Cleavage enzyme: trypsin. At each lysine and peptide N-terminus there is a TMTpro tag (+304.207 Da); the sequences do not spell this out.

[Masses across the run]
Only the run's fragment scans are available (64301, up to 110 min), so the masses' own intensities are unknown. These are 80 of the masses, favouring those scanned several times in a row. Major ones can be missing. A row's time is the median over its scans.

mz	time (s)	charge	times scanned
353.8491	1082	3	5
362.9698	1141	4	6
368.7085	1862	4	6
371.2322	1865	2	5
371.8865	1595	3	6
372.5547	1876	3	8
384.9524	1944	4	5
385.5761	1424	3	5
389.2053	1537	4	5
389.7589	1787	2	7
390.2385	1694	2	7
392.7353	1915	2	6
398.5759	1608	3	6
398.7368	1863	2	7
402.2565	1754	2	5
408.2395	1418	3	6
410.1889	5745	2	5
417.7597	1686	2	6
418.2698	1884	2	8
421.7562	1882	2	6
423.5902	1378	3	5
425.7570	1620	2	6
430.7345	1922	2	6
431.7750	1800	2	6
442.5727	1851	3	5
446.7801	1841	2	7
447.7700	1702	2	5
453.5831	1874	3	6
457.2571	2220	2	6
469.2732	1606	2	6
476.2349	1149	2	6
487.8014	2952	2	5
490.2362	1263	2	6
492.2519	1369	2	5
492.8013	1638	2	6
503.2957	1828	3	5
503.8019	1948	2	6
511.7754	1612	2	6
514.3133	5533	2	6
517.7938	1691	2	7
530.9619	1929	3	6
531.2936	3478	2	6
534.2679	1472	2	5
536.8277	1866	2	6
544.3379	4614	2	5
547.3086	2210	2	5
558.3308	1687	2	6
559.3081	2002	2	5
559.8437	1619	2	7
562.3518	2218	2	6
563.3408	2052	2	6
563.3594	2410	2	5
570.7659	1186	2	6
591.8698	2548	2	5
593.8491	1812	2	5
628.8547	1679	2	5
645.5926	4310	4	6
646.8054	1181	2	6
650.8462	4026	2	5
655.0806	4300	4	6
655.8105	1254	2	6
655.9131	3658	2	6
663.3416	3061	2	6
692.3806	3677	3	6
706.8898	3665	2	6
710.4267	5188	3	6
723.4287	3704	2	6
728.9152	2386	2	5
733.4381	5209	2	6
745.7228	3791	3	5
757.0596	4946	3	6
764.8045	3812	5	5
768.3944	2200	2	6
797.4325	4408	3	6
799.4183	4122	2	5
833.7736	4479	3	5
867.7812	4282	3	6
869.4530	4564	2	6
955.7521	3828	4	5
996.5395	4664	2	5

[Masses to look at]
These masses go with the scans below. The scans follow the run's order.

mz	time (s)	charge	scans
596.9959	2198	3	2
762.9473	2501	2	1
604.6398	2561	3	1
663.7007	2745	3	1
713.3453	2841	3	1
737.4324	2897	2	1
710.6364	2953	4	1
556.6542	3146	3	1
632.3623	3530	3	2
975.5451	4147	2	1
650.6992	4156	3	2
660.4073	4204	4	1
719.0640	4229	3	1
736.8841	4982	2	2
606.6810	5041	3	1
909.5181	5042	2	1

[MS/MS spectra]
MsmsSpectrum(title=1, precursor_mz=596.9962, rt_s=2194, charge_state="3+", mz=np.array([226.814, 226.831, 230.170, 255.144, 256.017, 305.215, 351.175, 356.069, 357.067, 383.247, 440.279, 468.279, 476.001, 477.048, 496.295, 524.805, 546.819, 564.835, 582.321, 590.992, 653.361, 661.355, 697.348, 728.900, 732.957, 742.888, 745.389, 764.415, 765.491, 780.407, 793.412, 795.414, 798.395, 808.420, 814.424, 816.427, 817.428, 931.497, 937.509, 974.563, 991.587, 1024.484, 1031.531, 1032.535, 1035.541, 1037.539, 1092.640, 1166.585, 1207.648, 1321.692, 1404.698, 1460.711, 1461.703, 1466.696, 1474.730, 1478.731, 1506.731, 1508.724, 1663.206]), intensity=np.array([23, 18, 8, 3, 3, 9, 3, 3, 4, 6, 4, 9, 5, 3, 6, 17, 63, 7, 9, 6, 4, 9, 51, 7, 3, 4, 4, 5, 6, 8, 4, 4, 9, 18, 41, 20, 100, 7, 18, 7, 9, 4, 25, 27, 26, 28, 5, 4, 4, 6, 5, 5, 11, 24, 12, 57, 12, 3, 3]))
Peak assignments:
- tag ion, 305.215
- y4²⁺, 383.247
- a1, 440.279
- b1, 468.279
- y6²⁺, 496.295
- y7²⁺, 546.819
- b2, 582.321
- precursor-H2O³⁺, 590.992
- y9²⁺, 661.355
- b3, 697.348
- b7²⁺, 728.900
- b8²⁺, 764.415
- y4, 765.491
- b4, 798.395
- y6-NH3, 974.563
- y6, 991.587
- b6, 1024.484
- y7, 1092.640
- y8, 1207.648
- y9, 1321.692
Best hit: YNDTPEKASR, high, 99%

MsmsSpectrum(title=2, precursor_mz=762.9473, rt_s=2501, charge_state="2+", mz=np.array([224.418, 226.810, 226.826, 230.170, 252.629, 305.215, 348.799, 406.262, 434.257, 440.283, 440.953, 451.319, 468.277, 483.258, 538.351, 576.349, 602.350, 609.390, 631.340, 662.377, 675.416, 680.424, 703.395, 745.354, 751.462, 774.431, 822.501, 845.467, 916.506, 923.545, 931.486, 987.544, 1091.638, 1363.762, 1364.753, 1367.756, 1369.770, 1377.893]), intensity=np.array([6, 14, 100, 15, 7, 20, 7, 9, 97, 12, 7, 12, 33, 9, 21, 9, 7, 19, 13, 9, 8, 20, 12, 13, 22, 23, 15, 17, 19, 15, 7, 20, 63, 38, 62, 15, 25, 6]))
Peak assignments:
- tag ion, 305.215
- a1, 406.262
- b1, 434.257
- y1, 451.319
- int. PATAAA, 483.258
- y2, 538.351
- b3, 602.350
- y3, 609.390
- y4, 680.424
- b4, 703.395
- y5, 751.462
- b5, 774.431
- y6, 822.501
- b6, 845.467
- b7, 916.506
- y7, 923.545
- b8, 987.544
- y9, 1091.638
Best hit: EPATAAAASK, high, 99%

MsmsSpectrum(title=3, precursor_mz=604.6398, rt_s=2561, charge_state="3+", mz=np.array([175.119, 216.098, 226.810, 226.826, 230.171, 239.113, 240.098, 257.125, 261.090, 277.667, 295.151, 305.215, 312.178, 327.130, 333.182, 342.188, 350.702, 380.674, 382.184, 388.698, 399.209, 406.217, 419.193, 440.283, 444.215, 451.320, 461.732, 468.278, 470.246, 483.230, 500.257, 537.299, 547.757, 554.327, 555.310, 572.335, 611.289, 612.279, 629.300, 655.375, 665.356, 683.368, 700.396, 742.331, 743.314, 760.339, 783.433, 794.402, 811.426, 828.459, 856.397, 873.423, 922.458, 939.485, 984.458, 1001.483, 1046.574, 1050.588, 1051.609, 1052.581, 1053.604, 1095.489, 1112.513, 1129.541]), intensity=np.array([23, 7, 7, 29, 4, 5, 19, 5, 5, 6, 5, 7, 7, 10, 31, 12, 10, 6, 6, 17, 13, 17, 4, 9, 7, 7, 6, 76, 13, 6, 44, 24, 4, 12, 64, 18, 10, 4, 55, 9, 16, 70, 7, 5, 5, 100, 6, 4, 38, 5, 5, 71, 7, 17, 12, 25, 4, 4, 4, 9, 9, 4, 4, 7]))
Peak assignments:
- y1, 175.119
- int. SQ, 216.098
- int. QQ, 257.125
- int. ME, 261.090
- y2-NH3, 295.151
- tag ion, 305.215
- y2, 312.178
- y6²⁺, 380.674
- y3-NH3, 382.184
- y3, 399.209
- a1, 440.283
- b1, 468.278
- y4-NH3, 483.230
- y4, 500.257
- b2-H2O, 537.299
- b2, 555.310
- y5-H2O, 611.289
- y5-NH3, 612.279
- y5, 629.300
- a3, 655.375
- b3-H2O, 665.356
- b3, 683.368
- y6-H2O, 742.331
- y6-NH3, 743.314
- y6, 760.339
- a4, 783.433
- b4-NH3, 794.402
- b4, 811.426
- y7-NH3, 856.397
- y7, 873.423
- b5-NH3, 922.458
- b5, 939.485
- y8-NH3, 984.458
- y8, 1001.483
- y9-NH3, 1112.513
- y9, 1129.541
Best hit: YSQQQLMETSHR, high, 99%

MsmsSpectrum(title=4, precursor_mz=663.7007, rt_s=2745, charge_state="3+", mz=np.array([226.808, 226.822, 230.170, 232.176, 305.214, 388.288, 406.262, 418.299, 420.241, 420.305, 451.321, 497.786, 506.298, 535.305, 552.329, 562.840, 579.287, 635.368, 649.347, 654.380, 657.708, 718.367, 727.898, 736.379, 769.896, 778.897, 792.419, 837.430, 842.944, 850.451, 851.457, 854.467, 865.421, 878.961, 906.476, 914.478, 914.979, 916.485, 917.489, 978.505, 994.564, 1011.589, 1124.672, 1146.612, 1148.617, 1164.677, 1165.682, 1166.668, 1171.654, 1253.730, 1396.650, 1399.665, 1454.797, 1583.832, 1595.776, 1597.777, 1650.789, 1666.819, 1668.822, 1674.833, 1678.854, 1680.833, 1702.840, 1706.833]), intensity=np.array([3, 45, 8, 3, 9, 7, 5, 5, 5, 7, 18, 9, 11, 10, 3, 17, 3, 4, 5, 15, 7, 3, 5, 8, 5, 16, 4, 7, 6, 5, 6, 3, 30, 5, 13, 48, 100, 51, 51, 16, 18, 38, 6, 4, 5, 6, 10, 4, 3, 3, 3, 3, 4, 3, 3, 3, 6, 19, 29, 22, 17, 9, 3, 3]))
Peak assignments:
- tag ion, 305.214
- b1, 406.262
- y1, 451.321
- y6-NH3²⁺, 497.786
- y6²⁺, 506.298
- b2, 535.305
- y7²⁺, 562.840
- b3, 649.347
- b4-H2O, 718.367
- y10²⁺, 727.898
- b4, 736.379
- b11²⁺, 769.896
- y11²⁺, 792.419
- a5, 837.430
- b5, 865.421
- b6, 978.505
- y6-NH3, 994.564
- y6, 1011.589
- y7, 1124.672
- y10, 1454.797
- y11, 1583.832
Best hit: TENSEIPSGYRK, high, 99%

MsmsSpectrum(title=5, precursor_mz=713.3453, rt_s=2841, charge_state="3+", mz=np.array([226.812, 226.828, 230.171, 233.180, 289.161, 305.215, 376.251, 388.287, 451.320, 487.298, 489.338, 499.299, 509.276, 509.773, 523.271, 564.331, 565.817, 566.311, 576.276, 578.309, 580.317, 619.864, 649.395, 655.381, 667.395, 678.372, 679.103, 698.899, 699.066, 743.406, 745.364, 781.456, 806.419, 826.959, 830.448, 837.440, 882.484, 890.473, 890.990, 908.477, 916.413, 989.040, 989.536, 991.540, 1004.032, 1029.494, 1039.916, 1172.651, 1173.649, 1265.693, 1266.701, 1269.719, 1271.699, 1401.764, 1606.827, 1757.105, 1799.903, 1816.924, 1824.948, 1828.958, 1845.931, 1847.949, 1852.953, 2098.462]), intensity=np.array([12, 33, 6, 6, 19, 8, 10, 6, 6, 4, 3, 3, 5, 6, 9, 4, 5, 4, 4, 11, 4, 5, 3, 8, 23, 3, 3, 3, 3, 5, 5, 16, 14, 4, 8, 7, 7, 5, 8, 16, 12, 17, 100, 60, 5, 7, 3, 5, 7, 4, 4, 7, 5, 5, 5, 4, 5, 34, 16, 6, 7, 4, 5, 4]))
Peak assignments:
- y2, 289.161
- tag ion, 305.215
- b7²⁺, 523.271
- b3, 564.331
- y5, 576.276
- b5, 837.440
- b6-H2O, 890.473
- b6, 908.477
- y8-CH4SO, 916.413
- y9-CH4SO, 1029.494
Best hit: TTGWSAHIM(+15.99)EQTADNR, fairly high, 90%

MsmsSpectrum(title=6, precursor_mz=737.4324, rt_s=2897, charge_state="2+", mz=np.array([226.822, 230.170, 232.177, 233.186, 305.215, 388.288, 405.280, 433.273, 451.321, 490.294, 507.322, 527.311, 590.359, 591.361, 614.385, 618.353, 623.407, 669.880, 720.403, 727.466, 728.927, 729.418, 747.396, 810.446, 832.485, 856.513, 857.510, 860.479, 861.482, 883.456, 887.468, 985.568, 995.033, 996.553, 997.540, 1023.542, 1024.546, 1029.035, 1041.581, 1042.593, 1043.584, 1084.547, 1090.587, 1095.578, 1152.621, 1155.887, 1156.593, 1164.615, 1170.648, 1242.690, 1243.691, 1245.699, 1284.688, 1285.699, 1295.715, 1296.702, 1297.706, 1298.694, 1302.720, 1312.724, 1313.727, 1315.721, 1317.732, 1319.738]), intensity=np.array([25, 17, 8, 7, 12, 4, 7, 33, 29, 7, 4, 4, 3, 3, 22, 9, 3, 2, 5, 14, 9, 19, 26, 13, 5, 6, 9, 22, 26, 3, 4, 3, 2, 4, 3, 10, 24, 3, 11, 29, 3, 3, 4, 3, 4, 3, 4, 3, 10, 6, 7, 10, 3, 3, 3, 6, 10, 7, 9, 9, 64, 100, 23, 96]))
Peak assignments:
- tag ion, 305.215
- a1, 405.280
- b1, 433.273
- y1, 451.321
- b2, 490.294
- a3, 590.359
- y2, 614.385
- b3, 618.353
- y3, 727.466
- precursor-NH3²⁺, 728.927
- b4, 747.396
- a5, 832.485
- y4, 856.513
- b5, 860.479
- b6, 1023.542
- y6, 1041.581
Best hit: QGQELYK, high, 99%

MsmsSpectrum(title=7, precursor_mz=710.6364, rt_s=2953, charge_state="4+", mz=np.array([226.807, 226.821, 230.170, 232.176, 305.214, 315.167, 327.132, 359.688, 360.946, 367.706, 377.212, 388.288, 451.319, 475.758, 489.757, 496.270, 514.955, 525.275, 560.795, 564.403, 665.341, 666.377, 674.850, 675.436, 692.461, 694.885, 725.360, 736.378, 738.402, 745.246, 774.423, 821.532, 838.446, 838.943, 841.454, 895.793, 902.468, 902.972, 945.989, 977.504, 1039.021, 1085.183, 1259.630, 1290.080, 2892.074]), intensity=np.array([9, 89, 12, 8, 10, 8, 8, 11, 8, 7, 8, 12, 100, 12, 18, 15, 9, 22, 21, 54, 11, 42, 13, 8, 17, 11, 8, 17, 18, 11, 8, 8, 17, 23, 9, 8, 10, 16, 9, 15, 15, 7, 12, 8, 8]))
Peak assignments:
- tag ion, 305.214
- y1, 451.319
- y2, 564.403
- b4, 665.341
- b7²⁺, 666.377
- y3-NH3, 675.436
- y3, 692.461
- b8²⁺, 694.885
- b5, 736.378
- b9²⁺, 738.402
- b11²⁺, 838.446
- b11²⁺ M+1, 838.943
- b12²⁺, 902.468
- b12²⁺ M+1, 902.972
- b13²⁺, 945.989
- b15²⁺, 1039.021
Best hit: GDSTAYKGSAEQSEGAQLK, high, 99%

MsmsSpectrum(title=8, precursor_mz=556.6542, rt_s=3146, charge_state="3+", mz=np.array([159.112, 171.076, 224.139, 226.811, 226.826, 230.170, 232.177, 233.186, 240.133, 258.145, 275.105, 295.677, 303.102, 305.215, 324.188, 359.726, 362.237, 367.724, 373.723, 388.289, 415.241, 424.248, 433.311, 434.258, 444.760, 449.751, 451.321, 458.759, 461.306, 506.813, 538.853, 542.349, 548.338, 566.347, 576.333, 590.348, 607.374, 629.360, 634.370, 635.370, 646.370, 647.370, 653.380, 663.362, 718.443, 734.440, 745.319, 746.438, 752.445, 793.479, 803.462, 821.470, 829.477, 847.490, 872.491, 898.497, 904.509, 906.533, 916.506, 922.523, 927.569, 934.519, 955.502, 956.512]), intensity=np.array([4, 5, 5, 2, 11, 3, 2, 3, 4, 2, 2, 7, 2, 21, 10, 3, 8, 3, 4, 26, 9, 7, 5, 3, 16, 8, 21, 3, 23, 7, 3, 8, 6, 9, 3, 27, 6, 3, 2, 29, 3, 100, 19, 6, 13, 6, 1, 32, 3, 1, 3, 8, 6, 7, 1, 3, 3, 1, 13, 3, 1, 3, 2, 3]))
Peak assignments:
- int. TS(-18.01), 171.076
- int. GVT-H2O, 240.133
- int. GVT, 258.145
- tag ion, 305.215
- b1, 362.237
- y4-H2O²⁺, 367.724
- a2, 433.311
- y1, 451.321
- b2, 461.306
- y2-H2O, 548.338
- y2, 566.347
- b3, 590.348
- b4-H2O, 629.360
- y3-H2O, 635.370
- b4, 647.370
- y3, 653.380
- a5, 718.443
- y4-H2O, 734.440
- b5, 746.438
- y4, 752.445
- y5-H2O, 803.462
- y5, 821.470
- b6-H2O, 829.477
- b6, 847.490
- b7-H2O, 898.497
- y6-H2O, 904.509
- b7, 916.506
- y6, 922.523
Best hit: GVEGVTS(-18.01)VSDK, medium, 80% / GVEGVTSVS(-18.01)DK, very low, 5%
Too few site-determining ions to place the modification firmly.

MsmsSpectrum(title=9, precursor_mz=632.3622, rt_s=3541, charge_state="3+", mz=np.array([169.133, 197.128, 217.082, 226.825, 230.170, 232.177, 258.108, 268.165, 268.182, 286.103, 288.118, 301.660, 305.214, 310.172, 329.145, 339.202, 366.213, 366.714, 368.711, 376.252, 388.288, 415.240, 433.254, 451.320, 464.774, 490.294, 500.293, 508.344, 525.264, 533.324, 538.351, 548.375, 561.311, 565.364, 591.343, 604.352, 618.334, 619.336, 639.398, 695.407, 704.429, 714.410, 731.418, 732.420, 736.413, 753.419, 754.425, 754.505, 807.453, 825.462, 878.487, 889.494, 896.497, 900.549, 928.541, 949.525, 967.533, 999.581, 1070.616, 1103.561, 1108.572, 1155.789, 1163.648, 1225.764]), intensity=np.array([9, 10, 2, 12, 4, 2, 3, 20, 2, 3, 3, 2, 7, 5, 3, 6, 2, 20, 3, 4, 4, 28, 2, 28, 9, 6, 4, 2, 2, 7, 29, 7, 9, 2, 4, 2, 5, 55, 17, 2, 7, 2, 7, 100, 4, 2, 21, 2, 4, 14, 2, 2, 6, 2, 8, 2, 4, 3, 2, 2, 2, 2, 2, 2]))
Peak assignments:
- int. PVA, 268.165
- tag ion, 305.214
- y1, 451.320
- y2, 565.364
- b3-NH3, 618.334
- a4, 704.429
- b4-H2O, 714.410
- b4, 732.420
- y11-H2O²⁺, 736.413
- y5-H2O, 878.487
- y5, 896.497
- a6, 900.549
- b6, 928.541
- y6-H2O, 949.525
- y6, 967.533
- b7, 999.581
- y8, 1163.648
Best hit: TQTPPVATTENK, low, 55% / TQTPPAVTTENK, very low, 15%
Two adjacent residues could be the other way round.

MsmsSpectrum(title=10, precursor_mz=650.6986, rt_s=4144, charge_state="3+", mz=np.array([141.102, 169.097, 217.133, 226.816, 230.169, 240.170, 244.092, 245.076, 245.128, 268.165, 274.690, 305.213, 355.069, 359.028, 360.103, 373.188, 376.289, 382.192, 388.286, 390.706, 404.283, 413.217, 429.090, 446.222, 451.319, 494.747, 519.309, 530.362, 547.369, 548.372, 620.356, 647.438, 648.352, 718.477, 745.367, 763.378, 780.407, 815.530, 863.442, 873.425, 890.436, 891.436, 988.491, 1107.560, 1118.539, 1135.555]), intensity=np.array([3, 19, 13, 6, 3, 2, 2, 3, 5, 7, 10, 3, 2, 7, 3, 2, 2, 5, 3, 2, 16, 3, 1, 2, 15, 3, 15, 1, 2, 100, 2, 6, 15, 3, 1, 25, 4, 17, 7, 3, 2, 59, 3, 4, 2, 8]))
Peak assignments:
- int. PA-CO, 141.102
- int. PA, 169.097
- int. PF-CO, 217.133
- int. DQ, 244.092
- int. DE, 245.076
- int. PF, 245.128
- int. PAV, 268.165
- y2²⁺, 274.690
- tag ion, 305.213
- int. DED, 360.103
- int. QPF, 373.188
- a1, 376.289
- b1, 404.283
- int. PFPA, 413.217
- y1, 451.319
- b2, 519.309
- y2-H2O, 530.362
- y2, 548.372
- a3, 620.356
- y3, 647.438
- b3, 648.352
- y4, 718.477
- b4-H2O, 745.367
- b4, 763.378
- y5, 815.530
- a5, 863.442
- b5-H2O, 873.425
- b5, 891.436
- b6, 988.491
- a7, 1107.560
- b7-NH3, 1118.539
- b7, 1135.555
Best hit: VDEDQPFPAVPK, high, 99%

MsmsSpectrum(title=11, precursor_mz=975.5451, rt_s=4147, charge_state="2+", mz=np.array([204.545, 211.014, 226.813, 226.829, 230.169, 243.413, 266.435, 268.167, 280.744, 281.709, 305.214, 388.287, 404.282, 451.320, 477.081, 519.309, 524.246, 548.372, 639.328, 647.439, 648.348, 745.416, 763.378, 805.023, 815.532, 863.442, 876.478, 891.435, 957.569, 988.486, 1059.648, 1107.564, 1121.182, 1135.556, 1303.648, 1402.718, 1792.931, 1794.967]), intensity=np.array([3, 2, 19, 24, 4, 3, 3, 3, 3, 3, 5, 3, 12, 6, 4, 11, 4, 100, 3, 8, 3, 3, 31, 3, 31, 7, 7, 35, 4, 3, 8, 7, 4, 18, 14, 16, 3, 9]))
Same neutral mass as scan 10, in a different charge state and at about the same time. The peaks in common include that scan's b4, b5, b6, b7, y1, y2, y3 and y5.
Peak assignments:
- int. PAV, 268.167
- tag ion, 305.214
- b1, 404.282
- y1, 451.320
- b2, 519.309
- y2, 548.372
- y3, 647.439
- b3, 648.348
- b4, 763.378
- y5, 815.532
- a5, 863.442
- b5, 891.435
- b6, 988.486
- y7, 1059.648
- a7, 1107.564
- b7, 1135.556
- b9, 1303.648
- b10, 1402.718
Best hit: VDEDQPFPAVPK, high, 99%

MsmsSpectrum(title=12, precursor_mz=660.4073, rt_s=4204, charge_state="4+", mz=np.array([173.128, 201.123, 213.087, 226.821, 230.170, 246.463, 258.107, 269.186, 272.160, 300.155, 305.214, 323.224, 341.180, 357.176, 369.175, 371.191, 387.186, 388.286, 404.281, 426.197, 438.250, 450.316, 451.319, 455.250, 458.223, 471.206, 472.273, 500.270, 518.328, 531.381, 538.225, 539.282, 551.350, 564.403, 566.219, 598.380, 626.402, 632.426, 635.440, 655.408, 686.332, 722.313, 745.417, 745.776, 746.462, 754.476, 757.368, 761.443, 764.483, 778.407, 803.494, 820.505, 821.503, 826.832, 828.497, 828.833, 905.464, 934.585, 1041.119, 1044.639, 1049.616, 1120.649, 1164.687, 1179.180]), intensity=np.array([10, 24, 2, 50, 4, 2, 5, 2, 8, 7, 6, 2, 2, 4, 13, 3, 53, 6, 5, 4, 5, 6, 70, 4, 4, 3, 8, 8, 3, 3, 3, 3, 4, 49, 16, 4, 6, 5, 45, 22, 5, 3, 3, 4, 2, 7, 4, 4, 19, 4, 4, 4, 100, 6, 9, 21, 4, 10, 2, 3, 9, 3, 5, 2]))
Peak assignments: none made
Best hit: unassigned

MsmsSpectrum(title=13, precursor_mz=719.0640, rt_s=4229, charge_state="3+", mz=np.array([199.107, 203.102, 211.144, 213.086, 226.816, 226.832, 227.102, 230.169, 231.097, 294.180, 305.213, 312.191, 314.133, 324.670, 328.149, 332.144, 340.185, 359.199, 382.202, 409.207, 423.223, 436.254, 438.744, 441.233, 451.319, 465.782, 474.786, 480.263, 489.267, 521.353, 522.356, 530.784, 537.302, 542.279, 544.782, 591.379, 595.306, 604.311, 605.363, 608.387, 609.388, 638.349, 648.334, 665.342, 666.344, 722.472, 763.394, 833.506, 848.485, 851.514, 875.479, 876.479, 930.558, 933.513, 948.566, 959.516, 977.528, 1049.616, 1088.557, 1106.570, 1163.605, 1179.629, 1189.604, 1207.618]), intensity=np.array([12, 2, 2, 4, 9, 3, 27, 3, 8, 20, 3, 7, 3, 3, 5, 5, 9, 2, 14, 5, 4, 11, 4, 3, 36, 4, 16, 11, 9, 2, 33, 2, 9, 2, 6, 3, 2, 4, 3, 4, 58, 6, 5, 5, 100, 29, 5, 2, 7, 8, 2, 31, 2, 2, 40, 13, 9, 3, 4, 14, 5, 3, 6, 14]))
Peak assignments:
- int. TP, 199.107
- int. TE-CO, 203.102
- int. PL, 211.144
- int. TE-H2O, 213.086
- int. EP, 227.102
- int. TE, 231.097
- int. PLT-H2O, 294.180
- tag ion, 305.213
- int. PLT, 312.191
- int. TET-H2O, 314.133
- int. TEP, 328.149
- int. TET, 332.144
- int. EPL, 340.185
- b1, 436.254
- int. TEPL, 441.233
- y1, 451.319
- y6-H2O²⁺, 465.782
- y6²⁺, 474.786
- y2, 522.356
- b2, 537.302
- int. PLTET, 542.279
- y3-H2O, 591.379
- y3, 609.388
- a3, 638.349
- b3-H2O, 648.334
- b3, 666.344
- y4, 722.472
- b4, 763.394
- y5-H2O, 833.506
- a5, 848.485
- y5, 851.514
- b5, 876.479
- y6-H2O, 930.558
- y6, 948.566
- b6-H2O, 959.516
- b6, 977.528
- y7, 1049.616
- b7-H2O, 1088.557
- b7, 1106.570
- a8, 1179.629
- b8-H2O, 1189.604
- b8, 1207.618
Best hit: MTEPLTETPELSAK, high, 99%

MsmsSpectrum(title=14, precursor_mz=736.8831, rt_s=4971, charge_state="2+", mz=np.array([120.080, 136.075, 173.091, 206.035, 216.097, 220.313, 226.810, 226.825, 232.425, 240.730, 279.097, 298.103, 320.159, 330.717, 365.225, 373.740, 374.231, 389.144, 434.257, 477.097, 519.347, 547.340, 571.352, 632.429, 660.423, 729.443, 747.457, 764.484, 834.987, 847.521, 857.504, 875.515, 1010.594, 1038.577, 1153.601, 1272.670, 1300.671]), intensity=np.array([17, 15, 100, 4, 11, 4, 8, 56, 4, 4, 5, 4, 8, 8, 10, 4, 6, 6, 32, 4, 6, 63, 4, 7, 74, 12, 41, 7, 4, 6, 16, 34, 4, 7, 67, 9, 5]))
Peak assignments:
- F immonium, 120.080
- Y immonium, 136.075
- y2, 173.091
- int. SQ, 216.097
- int. YD, 279.097
- y3, 320.159
- b1, 434.257
- a2, 519.347
- b2, 547.340
- a3, 632.429
- b3, 660.423
- b4-H2O, 729.443
- b4, 747.457
- a5, 847.521
- b5-H2O, 857.504
- b5, 875.515
- b6, 1038.577
- b7, 1153.601
- a8, 1272.670
- b8, 1300.671
Best hit: ELLSQYDFPG, high, 99%

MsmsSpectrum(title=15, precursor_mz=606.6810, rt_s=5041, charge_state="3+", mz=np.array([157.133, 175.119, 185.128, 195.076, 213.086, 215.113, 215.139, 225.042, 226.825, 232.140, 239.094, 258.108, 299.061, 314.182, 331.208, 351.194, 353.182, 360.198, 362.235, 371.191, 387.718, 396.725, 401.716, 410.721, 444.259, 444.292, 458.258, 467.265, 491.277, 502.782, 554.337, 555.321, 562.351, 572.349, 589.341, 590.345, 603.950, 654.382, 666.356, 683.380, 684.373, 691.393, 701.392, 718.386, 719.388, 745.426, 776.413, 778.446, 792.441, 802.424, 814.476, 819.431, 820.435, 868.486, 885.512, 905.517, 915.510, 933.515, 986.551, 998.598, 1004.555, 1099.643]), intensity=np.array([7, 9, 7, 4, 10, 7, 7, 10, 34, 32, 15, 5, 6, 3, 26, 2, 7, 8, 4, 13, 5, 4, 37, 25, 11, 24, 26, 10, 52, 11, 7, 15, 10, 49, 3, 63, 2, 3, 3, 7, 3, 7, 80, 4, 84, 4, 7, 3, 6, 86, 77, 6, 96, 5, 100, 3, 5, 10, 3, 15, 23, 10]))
Peak assignments:
- int. IA-CO, 157.133
- y1, 175.119
- int. IA, 185.128
- y2-NH3, 215.113
- int. TI, 215.139
- y2, 232.140
- int. EQ, 258.108
- y3-NH3, 314.182
- y3, 331.208
- int. LEQ-H2O, 353.182
- b1, 362.235
- int. LEQ, 371.191
- y4, 444.292
- b2, 491.277
- y5-NH3, 555.321
- a3, 562.351
- y5, 572.349
- b3, 590.345
- y6-H2O, 683.380
- a4, 691.393
- y6, 701.392
- b4, 719.388
- a5, 792.441
- b5-H2O, 802.424
- y7, 814.476
- b5, 820.435
- y8-NH3, 868.486
- y8, 885.512
- a6, 905.517
- b6-H2O, 915.510
- b6, 933.515
- b7-H2O, 986.551
- y9, 998.598
- b7, 1004.555
- y10, 1099.643
Best hit: GEVETIALEQLVGR, high, 99%

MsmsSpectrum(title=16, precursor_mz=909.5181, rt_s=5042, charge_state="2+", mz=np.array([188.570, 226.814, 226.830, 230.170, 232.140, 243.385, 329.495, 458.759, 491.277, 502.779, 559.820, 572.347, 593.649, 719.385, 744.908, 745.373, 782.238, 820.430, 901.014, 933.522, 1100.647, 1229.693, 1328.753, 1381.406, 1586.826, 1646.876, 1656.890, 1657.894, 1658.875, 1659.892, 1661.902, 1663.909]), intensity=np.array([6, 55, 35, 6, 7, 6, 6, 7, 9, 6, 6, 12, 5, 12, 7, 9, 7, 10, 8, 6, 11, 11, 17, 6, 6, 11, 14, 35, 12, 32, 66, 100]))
Same neutral mass as scan 15, in a different charge state and at about the same time. Recurring here: that scan's b2, b4, b5, b6, y2 and y5.
Peak assignments:
- y2, 232.140
- b2, 491.277
- y5, 572.347
- b4, 719.385
- b5, 820.430
- precursor-NH3²⁺, 901.014
- b6, 933.522
Best hit: GEVETIALEQLVGR, fairly high, 90%

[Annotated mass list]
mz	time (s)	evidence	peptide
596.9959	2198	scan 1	YNDTPEKASR
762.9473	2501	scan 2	EPATAAAASK
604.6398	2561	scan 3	YSQQQLMETSHR
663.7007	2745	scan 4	TENSEIPSGYRK
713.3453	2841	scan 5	TTGWSAHIM(+15.99)EQTADNR
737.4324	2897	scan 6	QGQELYK
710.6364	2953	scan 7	GDSTAYKGSAEQSEGAQLK
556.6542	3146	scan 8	GVEGVTS(-18.01)VSDK (site uncertain)
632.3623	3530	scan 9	TQTPPVATTENK (uncertain)
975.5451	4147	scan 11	VDEDQPFPAVPK
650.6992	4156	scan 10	VDEDQPFPAVPK
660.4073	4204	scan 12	no label
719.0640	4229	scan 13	MTEPLTETPELSAK
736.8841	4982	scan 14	ELLSQYDFPG
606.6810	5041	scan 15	GEVETIALEQLVGR
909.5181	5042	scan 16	GEVETIALEQLVGR